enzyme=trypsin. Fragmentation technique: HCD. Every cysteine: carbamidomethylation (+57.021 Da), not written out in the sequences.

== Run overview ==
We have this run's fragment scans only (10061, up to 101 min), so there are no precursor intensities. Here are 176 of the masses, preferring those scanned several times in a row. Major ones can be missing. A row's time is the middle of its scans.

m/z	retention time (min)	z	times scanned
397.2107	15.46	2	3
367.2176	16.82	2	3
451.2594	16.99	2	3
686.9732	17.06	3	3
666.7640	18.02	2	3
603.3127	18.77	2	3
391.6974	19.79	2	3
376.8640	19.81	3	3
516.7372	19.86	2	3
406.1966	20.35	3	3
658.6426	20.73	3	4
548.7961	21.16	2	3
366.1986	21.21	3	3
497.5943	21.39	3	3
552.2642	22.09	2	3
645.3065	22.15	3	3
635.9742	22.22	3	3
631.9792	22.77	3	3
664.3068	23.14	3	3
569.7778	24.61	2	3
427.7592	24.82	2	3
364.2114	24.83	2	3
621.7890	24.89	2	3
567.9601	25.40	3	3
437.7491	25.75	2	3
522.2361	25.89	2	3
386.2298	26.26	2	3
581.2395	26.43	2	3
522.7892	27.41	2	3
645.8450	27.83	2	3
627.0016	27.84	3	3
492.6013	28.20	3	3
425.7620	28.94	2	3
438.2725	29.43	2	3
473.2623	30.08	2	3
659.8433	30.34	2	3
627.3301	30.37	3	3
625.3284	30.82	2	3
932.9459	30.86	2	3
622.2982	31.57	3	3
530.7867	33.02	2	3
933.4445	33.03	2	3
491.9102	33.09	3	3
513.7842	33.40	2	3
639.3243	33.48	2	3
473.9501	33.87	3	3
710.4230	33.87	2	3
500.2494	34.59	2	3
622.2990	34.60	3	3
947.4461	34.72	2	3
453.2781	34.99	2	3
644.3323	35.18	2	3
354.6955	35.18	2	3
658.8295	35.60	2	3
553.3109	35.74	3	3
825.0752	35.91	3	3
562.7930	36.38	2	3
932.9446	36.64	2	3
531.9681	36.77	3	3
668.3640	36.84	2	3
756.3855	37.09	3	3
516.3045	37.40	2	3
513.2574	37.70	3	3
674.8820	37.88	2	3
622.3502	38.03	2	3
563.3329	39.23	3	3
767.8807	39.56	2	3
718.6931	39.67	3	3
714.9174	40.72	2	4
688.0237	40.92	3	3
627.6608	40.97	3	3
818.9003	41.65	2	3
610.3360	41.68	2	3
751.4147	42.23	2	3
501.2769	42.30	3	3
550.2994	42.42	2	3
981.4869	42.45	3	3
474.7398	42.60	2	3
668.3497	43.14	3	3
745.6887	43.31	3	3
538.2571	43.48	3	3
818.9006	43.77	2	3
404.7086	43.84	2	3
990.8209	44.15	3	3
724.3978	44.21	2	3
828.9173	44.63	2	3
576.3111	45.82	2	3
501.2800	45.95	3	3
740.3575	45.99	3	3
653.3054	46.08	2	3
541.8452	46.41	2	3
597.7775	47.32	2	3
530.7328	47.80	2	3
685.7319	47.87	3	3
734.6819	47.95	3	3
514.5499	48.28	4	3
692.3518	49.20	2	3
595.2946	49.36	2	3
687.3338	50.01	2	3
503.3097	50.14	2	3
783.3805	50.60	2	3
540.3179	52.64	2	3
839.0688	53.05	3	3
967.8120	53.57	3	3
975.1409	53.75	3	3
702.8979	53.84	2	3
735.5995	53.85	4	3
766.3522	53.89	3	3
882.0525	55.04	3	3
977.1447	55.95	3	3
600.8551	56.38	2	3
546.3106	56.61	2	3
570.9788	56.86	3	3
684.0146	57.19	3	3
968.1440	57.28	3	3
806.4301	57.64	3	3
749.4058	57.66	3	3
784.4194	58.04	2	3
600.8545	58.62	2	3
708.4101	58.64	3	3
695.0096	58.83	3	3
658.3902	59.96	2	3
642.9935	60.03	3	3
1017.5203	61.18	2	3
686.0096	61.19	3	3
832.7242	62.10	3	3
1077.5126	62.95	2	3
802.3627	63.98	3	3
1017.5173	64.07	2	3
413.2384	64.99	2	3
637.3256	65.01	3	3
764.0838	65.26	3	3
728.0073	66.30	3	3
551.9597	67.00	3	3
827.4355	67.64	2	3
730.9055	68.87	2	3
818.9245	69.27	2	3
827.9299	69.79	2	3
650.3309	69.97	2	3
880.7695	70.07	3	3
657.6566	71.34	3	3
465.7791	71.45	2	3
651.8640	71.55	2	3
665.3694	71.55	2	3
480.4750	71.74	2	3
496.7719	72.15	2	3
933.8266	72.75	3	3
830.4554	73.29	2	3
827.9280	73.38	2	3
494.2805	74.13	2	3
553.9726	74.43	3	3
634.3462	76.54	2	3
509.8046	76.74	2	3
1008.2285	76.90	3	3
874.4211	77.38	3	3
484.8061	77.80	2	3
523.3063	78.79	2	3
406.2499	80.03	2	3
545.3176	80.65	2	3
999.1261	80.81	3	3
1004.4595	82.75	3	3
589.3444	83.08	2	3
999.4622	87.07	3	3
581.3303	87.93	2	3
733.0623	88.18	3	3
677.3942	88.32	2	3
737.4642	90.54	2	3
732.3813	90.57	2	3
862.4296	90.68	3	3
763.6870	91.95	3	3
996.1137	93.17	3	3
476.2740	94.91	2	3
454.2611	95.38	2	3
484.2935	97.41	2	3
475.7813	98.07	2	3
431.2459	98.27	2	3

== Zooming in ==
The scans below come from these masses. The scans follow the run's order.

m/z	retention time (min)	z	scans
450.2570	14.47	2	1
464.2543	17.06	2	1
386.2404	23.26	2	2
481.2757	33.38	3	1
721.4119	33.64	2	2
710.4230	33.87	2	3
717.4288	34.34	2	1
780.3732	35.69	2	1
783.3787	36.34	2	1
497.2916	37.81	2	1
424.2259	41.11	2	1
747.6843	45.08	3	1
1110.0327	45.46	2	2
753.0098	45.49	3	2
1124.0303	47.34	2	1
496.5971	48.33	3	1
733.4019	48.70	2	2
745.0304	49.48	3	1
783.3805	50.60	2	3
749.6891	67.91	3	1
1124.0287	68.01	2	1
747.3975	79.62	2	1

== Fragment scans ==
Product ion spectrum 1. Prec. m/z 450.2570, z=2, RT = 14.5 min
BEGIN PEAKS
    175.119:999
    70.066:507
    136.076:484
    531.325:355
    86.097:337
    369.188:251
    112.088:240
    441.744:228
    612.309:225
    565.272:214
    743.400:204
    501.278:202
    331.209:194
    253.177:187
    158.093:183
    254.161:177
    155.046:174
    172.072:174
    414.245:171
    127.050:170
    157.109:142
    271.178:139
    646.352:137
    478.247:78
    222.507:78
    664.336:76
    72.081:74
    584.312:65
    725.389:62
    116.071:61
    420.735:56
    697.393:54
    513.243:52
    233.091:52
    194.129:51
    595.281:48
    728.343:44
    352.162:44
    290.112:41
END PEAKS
Top candidate: RPDGSVIR
ID confidence: almost certain
Ions assigned:
BEGIN PEAKS
    175.119:999 y1
    70.066:507 imm. P
    136.076:484 ?
    531.325:355 y5
    86.097:337 imm. L/I
    369.188:251 b3
    112.088:240 imm. R-NH3
    441.744:228 parent-NH3 2+
    612.309:225 b6
    565.272:214 ?
    743.400:204 y7
    501.278:202 ?
    331.209:194 ?
    253.177:187 ?
    158.093:183 y1-NH3
    254.161:177 b2
    155.046:174 ?
    172.072:174 ?
    414.245:171 ?
    127.050:170 ?
    157.109:142 y1-H2O
    271.178:139 y2-NH3
    646.352:137 y6
    478.247:78 ?
    222.507:78 ?
    664.336:76 ?
    72.081:74 imm. V
    584.312:65 a6
    725.389:62 b7
    116.071:61 ?
    420.735:56 ?
    697.393:54 ?
    513.243:52 b5
    233.091:52 ?
    194.129:51 ?
    595.281:48 b6-NH3
    728.343:44 ?
    352.162:44 b3-NH3
    290.112:41 ?
END PEAKS

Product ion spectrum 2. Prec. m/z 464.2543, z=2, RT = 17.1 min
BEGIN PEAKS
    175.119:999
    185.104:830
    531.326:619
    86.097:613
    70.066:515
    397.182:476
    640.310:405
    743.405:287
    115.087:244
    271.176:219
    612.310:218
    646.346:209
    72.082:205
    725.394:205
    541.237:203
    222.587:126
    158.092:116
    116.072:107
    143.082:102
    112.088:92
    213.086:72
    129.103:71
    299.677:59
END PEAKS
Compared with scan 1, this peptide measures about 27.99 Da heavier. The peaks in common include that scan's y1, y5, y6 and y7. Shifted by that mass: that scan's b3 to 397.182, b5 to 541.237, b6 to 640.310.
Top candidate: [+27.9949]-RPDGSVIR
ID confidence: highly likely
Ions assigned:
BEGIN PEAKS
    175.119:999 y1
    185.104:830 b1
    531.326:619 y5
    86.097:613 imm. L/I
    70.066:515 imm. P
    397.182:476 b3
    640.310:405 b6
    743.405:287 y7
    115.087:244 ?
    271.176:219 y2-NH3
    612.310:218 a6
    646.346:209 y6
    72.082:205 imm. V
    725.394:205 y7-H2O
    541.237:203 b5
    222.587:126 ?
    158.092:116 y1-NH3
    116.072:107 ?
    143.082:102 ?
    112.088:92 imm. R-NH3
    213.086:72 PD internal
    129.103:71 ?
    299.677:59 ?
END PEAKS

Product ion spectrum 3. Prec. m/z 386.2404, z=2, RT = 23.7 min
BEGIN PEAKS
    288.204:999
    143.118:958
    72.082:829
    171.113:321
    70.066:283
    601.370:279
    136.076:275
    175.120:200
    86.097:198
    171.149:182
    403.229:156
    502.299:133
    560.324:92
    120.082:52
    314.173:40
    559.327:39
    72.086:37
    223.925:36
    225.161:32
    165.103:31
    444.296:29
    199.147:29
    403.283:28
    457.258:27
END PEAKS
Top candidate: AVVVDLR
ID confidence: almost certain
Ions assigned:
BEGIN PEAKS
    288.204:999 y2
    143.118:958 a2
    72.082:829 imm. V
    171.113:321 b2
    70.066:283 ?
    601.370:279 y5
    136.076:275 ?
    175.120:200 y1
    86.097:198 imm. L/I
    171.149:182 VV-CO internal
    403.229:156 y3
    502.299:133 y4
    560.324:92 ?
    120.082:52 ?
    314.173:40 VVD internal
    559.327:39 ?
    72.086:37 ?
    223.925:36 ?
    225.161:32 ?
    165.103:31 ?
    444.296:29 ?
    199.147:29 VV internal
    403.283:28 ?
    457.258:27 ?
END PEAKS

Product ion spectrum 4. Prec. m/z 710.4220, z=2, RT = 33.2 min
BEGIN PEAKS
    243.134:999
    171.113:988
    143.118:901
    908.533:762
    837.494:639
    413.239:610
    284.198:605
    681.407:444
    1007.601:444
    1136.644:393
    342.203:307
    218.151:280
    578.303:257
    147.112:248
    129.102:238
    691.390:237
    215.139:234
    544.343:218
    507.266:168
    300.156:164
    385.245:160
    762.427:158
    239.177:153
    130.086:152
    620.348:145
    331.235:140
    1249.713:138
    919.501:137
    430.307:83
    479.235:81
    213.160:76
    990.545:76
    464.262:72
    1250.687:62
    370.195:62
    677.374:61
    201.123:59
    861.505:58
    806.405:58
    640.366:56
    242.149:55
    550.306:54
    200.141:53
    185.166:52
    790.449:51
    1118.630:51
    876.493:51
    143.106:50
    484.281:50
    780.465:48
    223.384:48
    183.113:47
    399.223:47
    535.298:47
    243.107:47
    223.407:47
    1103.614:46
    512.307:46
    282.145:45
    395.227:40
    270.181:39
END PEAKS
Top candidate: AVLEVAGVHNVLAK
ID confidence: almost certain
Ions assigned:
BEGIN PEAKS
    243.134:999 LE internal
    171.113:988 b2
    143.118:901 a2
    908.533:762 y9
    837.494:639 y8
    413.239:610 b4
    284.198:605 b3
    681.407:444 y6
    1007.601:444 y10
    1136.644:393 y11
    342.203:307 VLE internal
    218.151:280 y2
    578.303:257 ?
    147.112:248 y1
    129.102:238 y1-H2O
    691.390:237 ?
    215.139:234 LE-CO internal
    544.343:218 y5
    507.266:168 ?
    300.156:164 EVA internal
    385.245:160 a4
    762.427:158 ?
    239.177:153 ?
    130.086:152 y1-NH3
    620.348:145 ?
    331.235:140 y3
    1249.713:138 y12
    919.501:137 ?
    430.307:83 y4
    479.235:81 ?
    213.160:76 VL internal
    990.545:76 b10
    464.262:72 HNVL internal
    1250.687:62 ?
    370.195:62 ?
    677.374:61 ?
    201.123:59 y2-NH3
    861.505:58 ?
    806.405:58 ?
    640.366:56 b7
    242.149:55 ?
    550.306:54 ?
    200.141:53 y2-H2O
    185.166:52 VL-CO internal
    790.449:51 ?
    1118.630:51 y11-H2O
    876.493:51 b9
    143.106:50 ?
    484.281:50 ?
    780.465:48 y7
    223.384:48 ?
    183.113:47 ?
    399.223:47 ?
    535.298:47 ?
    243.107:47 ?
    223.407:47 ?
    1103.614:46 ?
    512.307:46 b5
    282.145:45 EVA-H2O internal
    395.227:40 b4-H2O
    270.181:39 ?
END PEAKS

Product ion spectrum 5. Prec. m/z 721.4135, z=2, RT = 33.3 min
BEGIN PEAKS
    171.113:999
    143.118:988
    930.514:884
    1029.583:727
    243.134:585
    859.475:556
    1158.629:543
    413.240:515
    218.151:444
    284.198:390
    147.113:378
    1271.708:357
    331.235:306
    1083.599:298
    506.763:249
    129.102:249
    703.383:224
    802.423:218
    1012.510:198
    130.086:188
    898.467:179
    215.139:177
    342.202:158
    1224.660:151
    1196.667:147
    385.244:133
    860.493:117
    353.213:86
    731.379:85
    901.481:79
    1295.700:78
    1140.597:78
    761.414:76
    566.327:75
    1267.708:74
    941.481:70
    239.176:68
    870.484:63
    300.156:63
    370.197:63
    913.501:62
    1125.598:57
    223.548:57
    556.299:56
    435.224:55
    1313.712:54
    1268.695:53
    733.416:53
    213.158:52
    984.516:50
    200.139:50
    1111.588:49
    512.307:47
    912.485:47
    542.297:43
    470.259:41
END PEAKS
Top candidate: no reliable match

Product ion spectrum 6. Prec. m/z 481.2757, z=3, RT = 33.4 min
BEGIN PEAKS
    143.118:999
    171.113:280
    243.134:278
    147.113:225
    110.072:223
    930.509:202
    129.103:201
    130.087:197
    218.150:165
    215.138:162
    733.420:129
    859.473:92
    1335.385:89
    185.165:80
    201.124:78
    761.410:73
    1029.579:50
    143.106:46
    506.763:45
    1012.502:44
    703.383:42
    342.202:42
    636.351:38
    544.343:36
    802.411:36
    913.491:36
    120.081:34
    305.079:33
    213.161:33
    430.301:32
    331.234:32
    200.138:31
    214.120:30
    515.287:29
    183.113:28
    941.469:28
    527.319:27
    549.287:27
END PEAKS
Top candidate: no peptide assigned

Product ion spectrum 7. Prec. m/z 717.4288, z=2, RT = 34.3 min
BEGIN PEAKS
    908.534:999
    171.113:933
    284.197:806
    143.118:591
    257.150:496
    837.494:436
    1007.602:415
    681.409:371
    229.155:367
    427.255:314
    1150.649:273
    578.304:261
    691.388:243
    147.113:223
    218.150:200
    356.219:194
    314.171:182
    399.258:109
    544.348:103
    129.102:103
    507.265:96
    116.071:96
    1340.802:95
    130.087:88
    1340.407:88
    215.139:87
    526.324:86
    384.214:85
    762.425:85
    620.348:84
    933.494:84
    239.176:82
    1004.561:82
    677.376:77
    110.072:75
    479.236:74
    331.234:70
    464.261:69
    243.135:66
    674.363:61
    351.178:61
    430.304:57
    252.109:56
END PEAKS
Against scan 4, the neutral mass is about 14.01 Da heavier. The peaks in common include that scan's y2, y3, y4, y5, y6, y8, y9 and y10. Shifted by that mass: scan 4's b4 to 427.255, b5 to 526.324, b10 to 1004.561, y11 to 1150.649.
Top candidate: AVLE[+14.0157]VAGVHNVLAK
ID confidence: highly likely
Ions assigned:
BEGIN PEAKS
    908.534:999 y9
    171.113:933 b2
    284.197:806 b3
    143.118:591 a2
    257.150:496 LE[+14.0157] internal
    837.494:436 y8
    1007.602:415 y10
    681.409:371 y6
    229.155:367 LE[+14.0157]-CO internal
    427.255:314 b4
    1150.649:273 y11
    578.304:261 ?
    691.388:243 ?
    147.113:223 y1
    218.150:200 y2
    356.219:194 VLE[+14.0157] internal
    314.171:182 E[+14.0157]VA internal
    399.258:109 a4
    544.348:103 y5
    129.102:103 y1-H2O
    507.265:96 ?
    116.071:96 ?
    1340.802:95 ?
    130.087:88 y1-NH3
    1340.407:88 ?
    215.139:87 E[+14.0157]V-CO internal
    526.324:86 b5
    384.214:85 ?
    762.425:85 ?
    620.348:84 ?
    933.494:84 ?
    239.176:82 ?
    1004.561:82 b10
    677.376:77 ?
    110.072:75 imm. H
    479.236:74 ?
    331.234:70 y3
    464.261:69 HNVL internal
    243.135:66 E[+14.0157]V internal
    674.363:61 ?
    351.178:61 VHN internal
    430.304:57 y4
    252.109:56 HN internal
END PEAKS

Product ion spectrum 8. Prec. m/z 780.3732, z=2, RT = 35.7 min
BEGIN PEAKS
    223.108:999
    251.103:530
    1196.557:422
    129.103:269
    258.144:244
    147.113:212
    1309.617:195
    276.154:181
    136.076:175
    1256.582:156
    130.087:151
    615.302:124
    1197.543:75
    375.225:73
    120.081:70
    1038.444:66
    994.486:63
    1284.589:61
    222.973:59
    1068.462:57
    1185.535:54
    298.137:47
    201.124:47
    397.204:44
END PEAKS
Top candidate: SYLSDEHIAFVEK, carrying a sodium ion in place of a proton (+21.982 Da) at an undetermined site
ID confidence: highly likely
Ions assigned:
BEGIN PEAKS
    223.108:999 a2
    251.103:530 b2
    1196.557:422 y10
    129.103:269 y1-H2O
    258.144:244 y2-H2O
    147.113:212 y1
    1309.617:195 y11
    276.154:181 y2
    136.076:175 imm. Y
    1256.582:156 ?
    130.087:151 y1-NH3
    615.302:124 ?
    1197.543:75 ?
    375.225:73 y3
    120.081:70 imm. F
    1038.444:66 b9
    994.486:63 y8
    1284.589:61 b11
    222.973:59 ?
    1068.462:57 ?
    1185.535:54 b10
    298.137:47 ?
    201.124:47 LS internal
    397.204:44 ?
END PEAKS

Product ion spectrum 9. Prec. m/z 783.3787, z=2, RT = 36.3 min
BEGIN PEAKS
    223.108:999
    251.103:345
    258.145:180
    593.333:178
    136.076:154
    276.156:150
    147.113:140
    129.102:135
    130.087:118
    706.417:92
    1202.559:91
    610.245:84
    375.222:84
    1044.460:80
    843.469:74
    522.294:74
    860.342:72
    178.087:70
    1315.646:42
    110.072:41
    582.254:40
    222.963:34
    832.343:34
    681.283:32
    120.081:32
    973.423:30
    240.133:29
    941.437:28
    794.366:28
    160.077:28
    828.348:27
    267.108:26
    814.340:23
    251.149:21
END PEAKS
Against scan 8, the neutral mass is about 6.01 Da heavier. The peaks in common include that scan's b2, y1, y2 and y3. Moved by the same mass: that scan's b9 to 1044.460, y10 to 1202.559, y11 to 1315.646.
Top candidate: SYLS[+27.9949]DEHIAFVEK
ID confidence: highly likely
Ions assigned:
BEGIN PEAKS
    223.108:999 a2
    251.103:345 b2
    258.145:180 y2-H2O
    593.333:178 y5
    136.076:154 imm. Y
    276.156:150 y2
    147.113:140 y1
    129.102:135 y1-H2O
    130.087:118 y1-NH3
    706.417:92 y6
    1202.559:91 y10
    610.245:84 ?
    375.222:84 y3
    1044.460:80 b9
    843.469:74 y7
    522.294:74 y4
    860.342:72 b7
    178.087:70 ?
    1315.646:42 y11
    110.072:41 imm. H
    582.254:40 ?
    222.963:34 ?
    832.343:34 a7
    681.283:32 ?
    120.081:32 imm. F
    973.423:30 b8
    240.133:29 ?
    941.437:28 ?
    794.366:28 ?
    160.077:28 ?
    828.348:27 ?
    267.108:26 EH internal
    814.340:23 ?
    251.149:21 HI internal
END PEAKS

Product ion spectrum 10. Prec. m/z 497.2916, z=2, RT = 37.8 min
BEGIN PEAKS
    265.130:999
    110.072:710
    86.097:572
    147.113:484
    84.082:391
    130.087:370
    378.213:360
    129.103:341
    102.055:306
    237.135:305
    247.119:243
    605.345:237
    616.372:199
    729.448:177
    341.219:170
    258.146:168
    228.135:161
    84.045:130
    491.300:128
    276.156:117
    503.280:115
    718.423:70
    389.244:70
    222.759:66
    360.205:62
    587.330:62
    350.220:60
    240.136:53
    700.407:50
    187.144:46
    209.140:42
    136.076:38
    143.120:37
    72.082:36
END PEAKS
Top candidate: [+27.9949]-VHIINLEK
ID confidence: highly likely
Ions assigned:
BEGIN PEAKS
    265.130:999 b2
    110.072:710 imm. H
    86.097:572 imm. L/I
    147.113:484 y1
    84.082:391 imm. K-NH3
    130.087:370 y1-NH3
    378.213:360 b3
    129.103:341 y1-H2O
    102.055:306 imm. E
    237.135:305 a2
    247.119:243 b2-H2O
    605.345:237 b5
    616.372:199 y5
    729.448:177 y6
    341.219:170 IIN internal
    258.146:168 y2-H2O
    228.135:161 IN internal
    84.045:130 imm. E-H2O
    491.300:128 b4
    276.156:117 y2
    503.280:115 y4
    718.423:70 b6
    389.244:70 y3
    222.759:66 ?
    360.205:62 b3-H2O
    587.330:62 b5-H2O
    350.220:60 a3
    240.136:53 ?
    700.407:50 b6-H2O
    187.144:46 ?
    209.140:42 ?
    136.076:38 ?
    143.120:37 ?
    72.082:36 imm. V
END PEAKS

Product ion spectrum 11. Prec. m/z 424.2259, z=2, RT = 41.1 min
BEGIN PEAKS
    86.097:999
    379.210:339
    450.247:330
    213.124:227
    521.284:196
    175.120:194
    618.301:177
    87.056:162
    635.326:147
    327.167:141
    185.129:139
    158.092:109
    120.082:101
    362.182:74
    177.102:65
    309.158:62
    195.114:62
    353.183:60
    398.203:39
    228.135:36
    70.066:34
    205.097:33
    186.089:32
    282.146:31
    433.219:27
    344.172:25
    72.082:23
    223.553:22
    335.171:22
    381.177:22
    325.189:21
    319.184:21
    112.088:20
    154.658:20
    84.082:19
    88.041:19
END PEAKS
Top candidate: [+27.9949]-ALNAAGFR
ID confidence: highly likely
Ions assigned:
BEGIN PEAKS
    86.097:999 imm. L/I
    379.210:339 y3
    450.247:330 y4
    213.124:227 b2
    521.284:196 y5
    175.120:194 y1
    618.301:177 y6-NH3
    87.056:162 imm. N
    635.326:147 y6
    327.167:141 b3
    185.129:139 a2
    158.092:109 y1-NH3
    120.082:101 imm. F
    362.182:74 y3-NH3
    177.102:65 GF-CO internal
    309.158:62 b3-H2O
    195.114:62 b2-H2O
    353.183:60 ?
    398.203:39 b4
    228.135:36 LN internal
    70.066:34 ?
    205.097:33 GF internal
    186.089:32 NA internal
    282.146:31 ?
    433.219:27 y4-NH3
    344.172:25 ?
    72.082:23 ?
    223.553:22 ?
    335.171:22 ?
    381.177:22 b4-NH3
    325.189:21 ?
    319.184:21 ?
    112.088:20 imm. R-NH3
    154.658:20 ?
    84.082:19 ?
    88.041:19 ?
END PEAKS

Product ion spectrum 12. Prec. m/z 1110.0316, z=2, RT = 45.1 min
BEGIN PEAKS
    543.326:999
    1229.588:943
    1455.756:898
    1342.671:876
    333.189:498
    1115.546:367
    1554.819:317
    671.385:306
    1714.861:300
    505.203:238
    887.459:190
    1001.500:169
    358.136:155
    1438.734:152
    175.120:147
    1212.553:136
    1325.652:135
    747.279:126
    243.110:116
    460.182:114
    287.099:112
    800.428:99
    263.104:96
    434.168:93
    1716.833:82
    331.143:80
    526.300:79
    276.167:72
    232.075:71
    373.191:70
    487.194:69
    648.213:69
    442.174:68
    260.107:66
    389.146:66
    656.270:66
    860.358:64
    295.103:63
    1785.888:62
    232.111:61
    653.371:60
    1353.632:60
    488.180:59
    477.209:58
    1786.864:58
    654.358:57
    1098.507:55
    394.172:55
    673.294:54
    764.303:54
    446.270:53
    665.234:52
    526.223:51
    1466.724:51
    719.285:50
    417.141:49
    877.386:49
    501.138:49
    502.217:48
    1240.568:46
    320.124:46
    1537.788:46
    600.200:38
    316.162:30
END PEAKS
Top candidate: FDGNACVILNNNSEQPIGTR
ID confidence: almost certain
Ions assigned:
BEGIN PEAKS
    543.326:999 y5
    1229.588:943 y11
    1455.756:898 y13
    1342.671:876 y12
    333.189:498 y3
    1115.546:367 y10
    1554.819:317 y14
    671.385:306 y6
    1714.861:300 y15
    505.203:238 b5
    887.459:190 y8
    1001.500:169 y9
    358.136:155 DGNA internal
    1438.734:152 y13-NH3
    175.120:147 y1
    1212.553:136 y11-NH3
    1325.652:135 y12-NH3
    747.279:126 b7-NH3
    243.110:116 GNA internal
    460.182:114 ?
    287.099:112 DGN internal
    800.428:99 y7
    263.104:96 b2
    434.168:93 b4
    1716.833:82 ?
    331.143:80 ACV internal
    526.300:79 y5-NH3
    276.167:72 y2
    232.075:71 AC internal
    373.191:70 CVI internal
    487.194:69 b5-H2O
    648.213:69 b6-NH3
    442.174:68 ?
    260.107:66 CV internal
    389.146:66 ?
    656.270:66 ?
    860.358:64 b8-NH3
    295.103:63 ?
    1785.888:62 y16
    232.111:61 CV-CO internal
    653.371:60 y6-H2O
    1353.632:60 ?
    488.180:59 b5-NH3
    477.209:58 a5
    1786.864:58 ?
    654.358:57 y6-NH3
    1098.507:55 y10-NH3
    394.172:55 ?
    673.294:54 ?
    764.303:54 b7
    446.270:53 y4
    665.234:52 b6
    526.223:51 ?
    1466.724:51 ?
    719.285:50 ?
    417.141:49 b4-NH3
    877.386:49 b8
    501.138:49 ?
    502.217:48 ?
    1240.568:46 ?
    320.124:46 b3
    1537.788:46 y14-NH3
    600.200:38 ?
    316.162:30 y3-NH3
END PEAKS

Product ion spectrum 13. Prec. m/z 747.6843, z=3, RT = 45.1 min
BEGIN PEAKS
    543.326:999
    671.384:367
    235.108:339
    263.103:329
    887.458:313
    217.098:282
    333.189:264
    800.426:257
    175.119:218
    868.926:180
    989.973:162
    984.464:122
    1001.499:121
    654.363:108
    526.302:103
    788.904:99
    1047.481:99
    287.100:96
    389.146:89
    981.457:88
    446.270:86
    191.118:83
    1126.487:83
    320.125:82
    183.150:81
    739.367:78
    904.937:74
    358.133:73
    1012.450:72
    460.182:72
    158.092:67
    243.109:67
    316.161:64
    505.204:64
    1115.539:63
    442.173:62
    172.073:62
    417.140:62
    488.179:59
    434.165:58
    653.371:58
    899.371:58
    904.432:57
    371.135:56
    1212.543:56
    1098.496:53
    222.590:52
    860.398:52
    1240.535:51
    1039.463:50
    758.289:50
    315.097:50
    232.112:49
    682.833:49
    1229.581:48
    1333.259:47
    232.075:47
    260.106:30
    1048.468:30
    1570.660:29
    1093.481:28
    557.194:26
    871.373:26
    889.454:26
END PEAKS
Top candidate: no confident match

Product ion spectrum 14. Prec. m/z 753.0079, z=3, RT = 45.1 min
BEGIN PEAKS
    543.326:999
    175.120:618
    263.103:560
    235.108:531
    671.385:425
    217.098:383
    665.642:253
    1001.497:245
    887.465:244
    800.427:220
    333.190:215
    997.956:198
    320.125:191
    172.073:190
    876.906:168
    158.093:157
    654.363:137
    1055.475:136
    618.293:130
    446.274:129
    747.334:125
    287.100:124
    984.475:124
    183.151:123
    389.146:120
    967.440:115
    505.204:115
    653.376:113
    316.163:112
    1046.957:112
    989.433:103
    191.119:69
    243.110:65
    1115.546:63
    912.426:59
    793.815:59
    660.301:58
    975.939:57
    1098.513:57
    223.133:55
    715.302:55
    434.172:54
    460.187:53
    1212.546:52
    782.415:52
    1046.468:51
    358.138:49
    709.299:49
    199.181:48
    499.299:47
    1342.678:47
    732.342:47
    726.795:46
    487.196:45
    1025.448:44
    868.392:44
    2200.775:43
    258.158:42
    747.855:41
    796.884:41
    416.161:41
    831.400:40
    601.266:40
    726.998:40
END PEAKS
Top candidate: no reliable match

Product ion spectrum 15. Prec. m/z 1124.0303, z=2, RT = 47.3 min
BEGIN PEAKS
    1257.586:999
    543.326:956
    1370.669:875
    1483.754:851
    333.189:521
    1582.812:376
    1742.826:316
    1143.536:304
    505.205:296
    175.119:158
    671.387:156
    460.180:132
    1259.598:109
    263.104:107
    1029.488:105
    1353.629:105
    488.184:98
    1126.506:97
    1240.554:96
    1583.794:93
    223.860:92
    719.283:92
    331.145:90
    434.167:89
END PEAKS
Compared with scan 12, the neutral mass is about 28.00 Da heavier. The peaks in common include that scan's b2, b4, b5, y1, y3, y5 and y6. Moved by the same mass: that scan's y9 to 1029.488, y10 to 1143.536, y11 to 1257.586, y12 to 1370.669, y13 to 1483.754.
Top candidate: FDGNACVILNNNS[+27.9949]EQPIGTR
ID confidence: highly likely
Ions assigned:
BEGIN PEAKS
    1257.586:999 y11
    543.326:956 y5
    1370.669:875 y12
    1483.754:851 y13
    333.189:521 y3
    1582.812:376 y14
    1742.826:316 ?
    1143.536:304 y10
    505.205:296 b5
    175.119:158 y1
    671.387:156 y6
    460.180:132 ?
    1259.598:109 ?
    263.104:107 b2
    1029.488:105 y9
    1353.629:105 y12-NH3
    488.184:98 b5-NH3
    1126.506:97 y10-NH3
    1240.554:96 y11-NH3
    1583.794:93 ?
    223.860:92 ?
    719.283:92 ?
    331.145:90 ACV internal
    434.167:89 b4
END PEAKS

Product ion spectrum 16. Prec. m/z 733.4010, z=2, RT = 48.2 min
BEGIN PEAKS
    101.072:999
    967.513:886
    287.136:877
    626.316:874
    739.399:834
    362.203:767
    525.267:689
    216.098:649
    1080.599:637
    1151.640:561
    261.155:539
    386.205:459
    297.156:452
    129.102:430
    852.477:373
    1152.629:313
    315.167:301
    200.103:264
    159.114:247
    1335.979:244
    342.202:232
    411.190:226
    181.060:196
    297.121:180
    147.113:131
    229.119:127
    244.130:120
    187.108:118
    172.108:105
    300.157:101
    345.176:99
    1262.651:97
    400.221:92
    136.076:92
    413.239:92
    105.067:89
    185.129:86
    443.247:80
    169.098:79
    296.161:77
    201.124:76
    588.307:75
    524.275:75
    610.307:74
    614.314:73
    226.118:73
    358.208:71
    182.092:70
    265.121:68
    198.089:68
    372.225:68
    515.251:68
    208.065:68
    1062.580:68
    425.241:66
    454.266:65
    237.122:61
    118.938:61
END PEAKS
Top candidate: VSQALDILTYTNK
ID confidence: almost certain
Ions assigned:
BEGIN PEAKS
    101.072:999 imm. Q
    967.513:886 y8
    287.136:877 SQA internal
    626.316:874 y5
    739.399:834 y6
    362.203:767 y3
    525.267:689 y4
    216.098:649 SQ internal
    1080.599:637 y9
    1151.640:561 y10
    261.155:539 y2
    386.205:459 b4
    297.156:452 b3-H2O
    129.102:430 y1-H2O
    852.477:373 y7
    1152.629:313 ?
    315.167:301 b3
    200.103:264 QA internal
    159.114:247 a2
    1335.979:244 ?
    342.202:232 LDI internal
    411.190:226 ?
    181.060:196 ?
    297.121:180 ?
    147.113:131 y1
    229.119:127 LD internal
    244.130:120 y2-NH3
    187.108:118 b2
    172.108:105 QA-CO internal
    300.157:101 ALD internal
    345.176:99 y3-NH3
    1262.651:97 y11-NH3
    400.221:92 SQAL internal
    136.076:92 imm. Y
    413.239:92 ALDI internal
    105.067:89 ?
    185.129:86 AL internal
    443.247:80 DILT internal
    169.098:79 b2-H2O
    296.161:77 ?
    201.124:76 LD-CO internal
    588.307:75 ?
    524.275:75 ?
    610.307:74 ?
    614.314:73 b6
    226.118:73 ?
    358.208:71 a4
    182.092:70 ?
    265.121:68 TY internal
    198.089:68 SQ-H2O internal
    372.225:68 ?
    515.251:68 ?
    208.065:68 ?
    1062.580:68 y9-H2O
    425.241:66 ?
    454.266:65 ?
    237.122:61 TY-CO internal
    118.938:61 ?
END PEAKS

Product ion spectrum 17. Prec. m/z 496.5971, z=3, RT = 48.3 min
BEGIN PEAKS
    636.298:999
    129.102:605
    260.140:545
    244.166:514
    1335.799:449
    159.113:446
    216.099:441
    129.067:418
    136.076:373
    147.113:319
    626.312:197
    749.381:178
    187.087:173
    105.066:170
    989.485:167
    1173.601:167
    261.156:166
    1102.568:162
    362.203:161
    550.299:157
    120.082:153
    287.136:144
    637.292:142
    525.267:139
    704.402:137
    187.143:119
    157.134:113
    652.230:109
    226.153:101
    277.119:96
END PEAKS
Against scan 16, the neutral mass is about 21.98 Da heavier. Recurring here: that scan's y1, y2, y3, y4 and y5. Moved by the same mass: scan 16's b6 to 636.298, y8 to 989.485, y9 to 1102.568, y10 to 1173.601.
Top candidate: VSQALDILTYTNK with a sodium ion in place of a proton (+21.982 Da) (unlocalised)
ID confidence: highly likely
Ions assigned:
BEGIN PEAKS
    636.298:999 b6
    129.102:605 y1-H2O
    260.140:545 ?
    244.166:514 ?
    1335.799:449 ?
    159.113:446 a2
    216.099:441 SQ internal
    129.067:418 ?
    136.076:373 imm. Y
    147.113:319 y1
    626.312:197 y5
    749.381:178 b7
    187.087:173 ?
    105.066:170 ?
    989.485:167 y8
    1173.601:167 y10
    261.156:166 y2
    1102.568:162 y9
    362.203:161 y3
    550.299:157 ?
    120.082:153 ?
    287.136:144 SQA internal
    637.292:142 ?
    525.267:139 y4
    704.402:137 ?
    187.143:119 ?
    157.134:113 ?
    652.230:109 ?
    226.153:101 ?
    277.119:96 ?
END PEAKS

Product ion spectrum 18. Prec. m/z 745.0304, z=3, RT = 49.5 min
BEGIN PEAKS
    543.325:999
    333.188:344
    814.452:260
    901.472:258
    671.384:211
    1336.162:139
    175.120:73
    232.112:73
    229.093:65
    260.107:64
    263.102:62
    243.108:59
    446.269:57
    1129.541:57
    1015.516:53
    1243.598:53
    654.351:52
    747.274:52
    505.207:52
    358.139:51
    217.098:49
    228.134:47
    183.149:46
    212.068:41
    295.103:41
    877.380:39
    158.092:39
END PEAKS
Compared with scan 12, this peptide measures about 14.02 Da heavier. The peaks in common include scan 12's b2, b5, b8, y1, y3, y4, y5 and y6. Shifted by that mass: scan 12's y7 to 814.452, y8 to 901.472, y9 to 1015.516, y11 to 1243.598.
Top candidate: FDGNACVILNNNSE[+14.0157]QPIGTR
ID confidence: highly likely
Ions assigned:
BEGIN PEAKS
    543.325:999 y5
    333.188:344 y3
    814.452:260 y7
    901.472:258 y8
    671.384:211 y6
    1336.162:139 ?
    175.120:73 y1
    232.112:73 CV-CO internal
    229.093:65 NN internal
    260.107:64 CV internal
    263.102:62 b2
    243.108:59 GNA internal
    446.269:57 y4
    1129.541:57 y10
    1015.516:53 y9
    1243.598:53 y11
    654.351:52 y6-NH3
    747.274:52 b7-NH3
    505.207:52 b5
    358.139:51 ?
    217.098:49 ?
    228.134:47 LN internal
    183.149:46 ?
    212.068:41 ?
    295.103:41 ?
    877.380:39 b8
    158.092:39 y1-NH3
END PEAKS

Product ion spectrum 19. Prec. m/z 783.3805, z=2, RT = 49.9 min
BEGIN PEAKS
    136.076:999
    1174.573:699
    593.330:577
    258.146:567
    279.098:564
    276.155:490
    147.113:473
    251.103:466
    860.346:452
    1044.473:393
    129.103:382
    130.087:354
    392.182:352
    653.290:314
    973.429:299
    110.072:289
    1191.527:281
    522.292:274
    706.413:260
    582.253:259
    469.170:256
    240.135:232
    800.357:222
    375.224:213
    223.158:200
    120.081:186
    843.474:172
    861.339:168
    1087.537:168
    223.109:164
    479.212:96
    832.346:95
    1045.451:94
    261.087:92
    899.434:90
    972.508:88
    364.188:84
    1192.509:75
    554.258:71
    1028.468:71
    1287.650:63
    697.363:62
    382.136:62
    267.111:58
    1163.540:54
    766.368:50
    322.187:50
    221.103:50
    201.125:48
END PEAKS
Same precursor as scan 9, but 14 min later. A modification may sit on another residue here, which would move the fragments between the two sites. Shared peaks include that scan's b9, y1, y2, y3, y4, y5, y6 and y7.
Top candidate: [+27.9949]-SYLSDEHIAFVEK
ID confidence: more likely than not
Runners-up: S[+27.9949]YLSDEHIAFVEK (less likely)
Ions assigned, assuming the first:
BEGIN PEAKS
    136.076:999 imm. Y
    1174.573:699 y10
    593.330:577 y5
    258.146:567 y2-H2O
    279.098:564 b2
    276.155:490 y2
    147.113:473 y1
    251.103:466 a2
    860.346:452 b7
    1044.473:393 b9
    129.103:382 y1-H2O
    130.087:354 y1-NH3
    392.182:352 b3
    653.290:314 ?
    973.429:299 b8
    110.072:289 imm. H
    1191.527:281 b10
    522.292:274 y4
    706.413:260 y6
    582.253:259 ?
    469.170:256 SDEH internal
    240.135:232 ?
    800.357:222 ?
    375.224:213 y3
    223.158:200 ?
    120.081:186 imm. F
    843.474:172 y7
    861.339:168 ?
    1087.537:168 y9
    223.109:164 ?
    479.212:96 b4
    832.346:95 a7
    1045.451:94 ?
    261.087:92 b2-H2O
    899.434:90 ?
    972.508:88 y8
    364.188:84 a3
    1192.509:75 ?
    554.258:71 ?
    1028.468:71 ?
    1287.650:63 y11
    697.363:62 ?
    382.136:62 DEH internal
    267.111:58 EH internal
    1163.540:54 a10
    766.368:50 ?
    322.187:50 HIA internal
    221.103:50 ?
    201.125:48 LS internal
END PEAKS

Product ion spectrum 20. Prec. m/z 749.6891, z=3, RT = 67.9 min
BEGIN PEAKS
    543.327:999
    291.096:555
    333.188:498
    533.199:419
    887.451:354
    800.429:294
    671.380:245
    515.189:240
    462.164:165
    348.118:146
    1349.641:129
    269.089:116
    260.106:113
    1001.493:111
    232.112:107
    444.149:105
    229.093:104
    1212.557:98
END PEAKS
The same neutral mass as scan 15, at another charge, but 21 min later. A modification may sit on another residue here, which would move the fragments between the two sites. The peaks in common include that scan's y3, y5 and y6.
Top candidate: [+27.9949]-FDGNACVILNNNSEQPIGTR
ID confidence: highly likely
Ions assigned:
BEGIN PEAKS
    543.327:999 y5
    291.096:555 b2
    333.188:498 y3
    533.199:419 b5
    887.451:354 y8
    800.429:294 y7
    671.380:245 y6
    515.189:240 b5-H2O
    462.164:165 b4
    348.118:146 b3
    1349.641:129 ?
    269.089:116 ?
    260.106:113 CV internal
    1001.493:111 y9
    232.112:107 CV-CO internal
    444.149:105 b4-H2O
    229.093:104 NN internal
    1212.557:98 y11-NH3
END PEAKS

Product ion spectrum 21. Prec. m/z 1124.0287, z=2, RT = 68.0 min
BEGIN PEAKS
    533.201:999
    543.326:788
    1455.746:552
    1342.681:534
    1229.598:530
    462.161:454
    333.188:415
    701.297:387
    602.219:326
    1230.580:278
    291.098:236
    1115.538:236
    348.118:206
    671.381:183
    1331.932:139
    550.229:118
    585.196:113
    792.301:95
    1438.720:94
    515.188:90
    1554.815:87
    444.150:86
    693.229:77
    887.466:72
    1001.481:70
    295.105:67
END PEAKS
Same neutral mass as scan 20, in a different charge state and at about the same time. Shared peaks include that scan's b3, b4, b5, y3, y5, y6, y8 and y9.
Top candidate: [+27.9949]-FDGNACVILNNNSEQPIGTR
ID confidence: highly likely
Ions assigned:
BEGIN PEAKS
    533.201:999 b5
    543.326:788 y5
    1455.746:552 y13
    1342.681:534 y12
    1229.598:530 y11
    462.161:454 b4
    333.188:415 y3
    701.297:387 ?
    602.219:326 ?
    1230.580:278 ?
    291.098:236 b2
    1115.538:236 y10
    348.118:206 b3
    671.381:183 y6
    1331.932:139 ?
    550.229:118 ?
    585.196:113 ?
    792.301:95 b7
    1438.720:94 y13-NH3
    515.188:90 b5-H2O
    1554.815:87 y14
    444.150:86 b4-H2O
    693.229:77 b6
    887.466:72 y8
    1001.481:70 y9
    295.105:67 ?
END PEAKS

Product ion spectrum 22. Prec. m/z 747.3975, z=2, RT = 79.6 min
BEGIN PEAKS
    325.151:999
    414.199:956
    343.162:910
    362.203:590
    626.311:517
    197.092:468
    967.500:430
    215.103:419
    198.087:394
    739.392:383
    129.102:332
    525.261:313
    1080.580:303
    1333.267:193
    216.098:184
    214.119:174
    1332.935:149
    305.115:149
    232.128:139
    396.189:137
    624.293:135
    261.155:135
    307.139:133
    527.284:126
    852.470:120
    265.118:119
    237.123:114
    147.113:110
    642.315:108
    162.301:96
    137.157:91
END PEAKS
Compared with scan 16, the neutral mass is about 27.99 Da heavier. Shared peaks include that scan's y2, y3, y4, y5, y6, y7, y8 and y9. Moved by the same mass: scan 16's b2 to 215.103, b3 to 343.162, b4 to 414.199, b6 to 642.315.
Top candidate: [+27.9949]-VSQALDILTYTNK
ID confidence: more likely than not
Runners-up: VS[+27.9949]QALDILTYTNK (less likely)
Ions assigned, assuming the first:
BEGIN PEAKS
    325.151:999 b3-H2O
    414.199:956 b4
    343.162:910 b3
    362.203:590 y3
    626.311:517 y5
    197.092:468 b2-H2O
    967.500:430 y8
    215.103:419 b2
    198.087:394 SQ-H2O internal
    739.392:383 y6
    129.102:332 y1-H2O
    525.261:313 y4
    1080.580:303 y9
    1333.267:193 ?
    216.098:184 SQ internal
    214.119:174 ?
    1332.935:149 ?
    305.115:149 ?
    232.128:139 ?
    396.189:137 b4-H2O
    624.293:135 b6-H2O
    261.155:135 y2
    307.139:133 ?
    527.284:126 b5
    852.470:120 y7
    265.118:119 TY internal
    237.123:114 TY-CO internal
    147.113:110 y1
    642.315:108 b6
    162.301:96 ?
    137.157:91 ?
END PEAKS

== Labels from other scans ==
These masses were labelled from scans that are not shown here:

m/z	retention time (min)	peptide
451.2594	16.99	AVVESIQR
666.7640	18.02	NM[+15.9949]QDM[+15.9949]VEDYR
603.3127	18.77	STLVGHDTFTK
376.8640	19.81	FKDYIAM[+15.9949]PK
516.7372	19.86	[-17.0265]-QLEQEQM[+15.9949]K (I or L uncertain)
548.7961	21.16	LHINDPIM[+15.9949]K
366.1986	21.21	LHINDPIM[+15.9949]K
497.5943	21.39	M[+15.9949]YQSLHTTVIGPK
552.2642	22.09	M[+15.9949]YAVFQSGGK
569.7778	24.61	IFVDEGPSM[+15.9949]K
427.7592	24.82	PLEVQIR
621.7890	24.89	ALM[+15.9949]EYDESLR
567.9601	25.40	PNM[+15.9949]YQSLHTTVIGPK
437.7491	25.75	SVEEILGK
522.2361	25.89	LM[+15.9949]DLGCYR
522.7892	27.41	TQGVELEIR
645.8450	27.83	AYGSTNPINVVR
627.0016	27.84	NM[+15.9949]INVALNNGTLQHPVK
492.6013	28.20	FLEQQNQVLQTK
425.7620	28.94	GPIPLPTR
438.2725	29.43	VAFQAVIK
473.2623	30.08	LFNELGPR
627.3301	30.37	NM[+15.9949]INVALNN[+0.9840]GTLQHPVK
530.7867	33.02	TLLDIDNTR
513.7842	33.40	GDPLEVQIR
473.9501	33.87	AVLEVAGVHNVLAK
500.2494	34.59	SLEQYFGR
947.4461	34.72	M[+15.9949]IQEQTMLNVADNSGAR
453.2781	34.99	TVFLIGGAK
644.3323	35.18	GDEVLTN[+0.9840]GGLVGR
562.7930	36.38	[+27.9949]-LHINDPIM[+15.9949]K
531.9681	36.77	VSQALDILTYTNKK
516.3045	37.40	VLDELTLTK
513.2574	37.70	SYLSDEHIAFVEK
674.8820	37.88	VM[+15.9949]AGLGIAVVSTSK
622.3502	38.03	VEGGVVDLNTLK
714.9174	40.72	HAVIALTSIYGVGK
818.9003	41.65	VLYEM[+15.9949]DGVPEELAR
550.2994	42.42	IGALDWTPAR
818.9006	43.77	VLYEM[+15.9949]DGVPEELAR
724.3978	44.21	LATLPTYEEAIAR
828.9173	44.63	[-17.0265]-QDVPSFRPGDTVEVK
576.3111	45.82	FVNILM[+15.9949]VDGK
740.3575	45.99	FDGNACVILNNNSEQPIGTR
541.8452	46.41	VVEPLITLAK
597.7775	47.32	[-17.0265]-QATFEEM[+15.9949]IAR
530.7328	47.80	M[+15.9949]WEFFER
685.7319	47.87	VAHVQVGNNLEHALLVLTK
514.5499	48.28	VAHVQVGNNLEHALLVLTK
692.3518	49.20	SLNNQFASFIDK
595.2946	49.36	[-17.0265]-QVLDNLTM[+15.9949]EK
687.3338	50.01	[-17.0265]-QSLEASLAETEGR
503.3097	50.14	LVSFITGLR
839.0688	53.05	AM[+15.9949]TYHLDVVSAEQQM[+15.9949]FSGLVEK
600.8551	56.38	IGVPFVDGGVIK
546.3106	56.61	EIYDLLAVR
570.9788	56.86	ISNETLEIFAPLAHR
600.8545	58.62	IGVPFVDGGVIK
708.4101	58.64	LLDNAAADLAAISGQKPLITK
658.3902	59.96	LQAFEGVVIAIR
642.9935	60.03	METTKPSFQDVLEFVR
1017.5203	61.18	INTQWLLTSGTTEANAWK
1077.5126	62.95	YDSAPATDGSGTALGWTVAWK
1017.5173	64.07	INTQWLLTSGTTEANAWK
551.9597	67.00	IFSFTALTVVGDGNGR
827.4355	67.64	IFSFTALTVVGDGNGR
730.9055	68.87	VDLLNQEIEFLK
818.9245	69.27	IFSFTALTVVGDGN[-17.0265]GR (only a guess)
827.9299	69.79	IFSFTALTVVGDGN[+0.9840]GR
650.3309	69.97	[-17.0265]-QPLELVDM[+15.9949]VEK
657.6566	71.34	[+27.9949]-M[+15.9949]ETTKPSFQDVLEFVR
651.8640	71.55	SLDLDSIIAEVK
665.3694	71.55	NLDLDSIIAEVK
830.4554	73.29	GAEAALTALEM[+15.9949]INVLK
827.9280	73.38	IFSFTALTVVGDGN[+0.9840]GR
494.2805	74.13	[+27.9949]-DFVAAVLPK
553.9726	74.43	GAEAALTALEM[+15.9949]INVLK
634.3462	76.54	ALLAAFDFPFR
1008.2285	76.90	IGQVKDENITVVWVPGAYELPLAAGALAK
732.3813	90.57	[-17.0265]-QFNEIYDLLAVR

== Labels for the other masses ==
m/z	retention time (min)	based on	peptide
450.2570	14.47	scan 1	RPDGSVIR
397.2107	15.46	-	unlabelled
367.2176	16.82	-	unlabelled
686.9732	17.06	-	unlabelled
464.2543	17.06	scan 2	[+27.9949]-RPDGSVIR
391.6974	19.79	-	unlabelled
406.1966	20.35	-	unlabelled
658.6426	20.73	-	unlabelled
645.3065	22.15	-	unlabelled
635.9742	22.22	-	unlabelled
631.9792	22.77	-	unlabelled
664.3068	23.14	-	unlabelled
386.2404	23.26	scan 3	AVVVDLR
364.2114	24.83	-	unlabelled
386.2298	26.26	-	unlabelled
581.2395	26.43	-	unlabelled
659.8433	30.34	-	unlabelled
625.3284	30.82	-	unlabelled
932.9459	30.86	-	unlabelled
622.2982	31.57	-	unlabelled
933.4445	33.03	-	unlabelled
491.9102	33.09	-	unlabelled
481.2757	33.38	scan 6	unlabelled
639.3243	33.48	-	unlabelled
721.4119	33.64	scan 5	unlabelled
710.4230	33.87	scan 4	AVLEVAGVHNVLAK
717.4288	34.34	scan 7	AVLE[+14.0157]VAGVHNVLAK
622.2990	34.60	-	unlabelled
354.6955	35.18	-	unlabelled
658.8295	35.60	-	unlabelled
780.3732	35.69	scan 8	SYLSDEHIAFVEK, carrying a sodium ion in place of a proton (+21.982 Da) at an undetermined site
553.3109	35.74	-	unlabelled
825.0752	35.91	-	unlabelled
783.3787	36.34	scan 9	SYLS[+27.9949]DEHIAFVEK
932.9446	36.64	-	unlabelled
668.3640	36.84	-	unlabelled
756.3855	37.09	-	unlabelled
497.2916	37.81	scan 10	[+27.9949]-VHIINLEK
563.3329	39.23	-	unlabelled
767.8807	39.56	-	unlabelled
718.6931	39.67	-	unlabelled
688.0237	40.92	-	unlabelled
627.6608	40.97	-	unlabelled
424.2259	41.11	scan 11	[+27.9949]-ALNAAGFR
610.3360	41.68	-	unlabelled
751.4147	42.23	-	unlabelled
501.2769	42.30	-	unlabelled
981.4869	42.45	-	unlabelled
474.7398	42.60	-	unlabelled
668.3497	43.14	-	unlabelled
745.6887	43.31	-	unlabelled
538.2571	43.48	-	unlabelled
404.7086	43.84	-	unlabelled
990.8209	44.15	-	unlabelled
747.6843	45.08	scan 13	unlabelled
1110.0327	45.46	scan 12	FDGNACVILNNNSEQPIGTR
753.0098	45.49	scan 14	unlabelled
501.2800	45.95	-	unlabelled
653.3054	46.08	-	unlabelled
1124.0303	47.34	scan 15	FDGNACVILNNNS[+27.9949]EQPIGTR
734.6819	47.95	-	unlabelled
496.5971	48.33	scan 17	VSQALDILTYTNK with a sodium ion in place of a proton (+21.982 Da) (unlocalised)
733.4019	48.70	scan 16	VSQALDILTYTNK
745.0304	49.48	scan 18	FDGNACVILNNNSE[+14.0157]QPIGTR
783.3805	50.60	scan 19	[+27.9949]-SYLSDEHIAFVEK (site uncertain)
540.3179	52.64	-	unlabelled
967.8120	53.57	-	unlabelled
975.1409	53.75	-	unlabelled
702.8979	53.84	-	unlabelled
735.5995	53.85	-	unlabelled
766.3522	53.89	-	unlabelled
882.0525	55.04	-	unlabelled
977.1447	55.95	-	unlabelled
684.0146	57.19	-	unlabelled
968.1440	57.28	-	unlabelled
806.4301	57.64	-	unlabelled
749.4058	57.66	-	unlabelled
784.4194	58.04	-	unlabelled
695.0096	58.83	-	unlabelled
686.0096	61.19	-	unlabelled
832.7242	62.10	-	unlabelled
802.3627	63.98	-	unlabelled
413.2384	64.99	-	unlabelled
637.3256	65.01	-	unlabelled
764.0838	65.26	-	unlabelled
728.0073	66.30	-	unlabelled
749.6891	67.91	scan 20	[+27.9949]-FDGNACVILNNNSEQPIGTR
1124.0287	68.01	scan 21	[+27.9949]-FDGNACVILNNNSEQPIGTR
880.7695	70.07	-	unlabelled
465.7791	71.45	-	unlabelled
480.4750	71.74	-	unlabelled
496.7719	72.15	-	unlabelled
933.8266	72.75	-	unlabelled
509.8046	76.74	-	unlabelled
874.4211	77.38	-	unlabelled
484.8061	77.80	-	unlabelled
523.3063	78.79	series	probably a PEG-type polymer or detergent, in a series with steps of C2H4O
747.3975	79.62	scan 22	[+27.9949]-VSQALDILTYTNK (site uncertain)
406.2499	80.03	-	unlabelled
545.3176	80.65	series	probably a PEG-type polymer or detergent, in a series with steps of C2H4O
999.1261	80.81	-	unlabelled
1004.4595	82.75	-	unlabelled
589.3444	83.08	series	probably a PEG-type polymer or detergent, in a series with steps of C2H4O
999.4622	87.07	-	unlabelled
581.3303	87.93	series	probably a PEG-type polymer or detergent, in a series with steps of C2H4O
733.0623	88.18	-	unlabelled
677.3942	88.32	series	probably a PEG-type polymer or detergent, in a series with steps of C2H4O
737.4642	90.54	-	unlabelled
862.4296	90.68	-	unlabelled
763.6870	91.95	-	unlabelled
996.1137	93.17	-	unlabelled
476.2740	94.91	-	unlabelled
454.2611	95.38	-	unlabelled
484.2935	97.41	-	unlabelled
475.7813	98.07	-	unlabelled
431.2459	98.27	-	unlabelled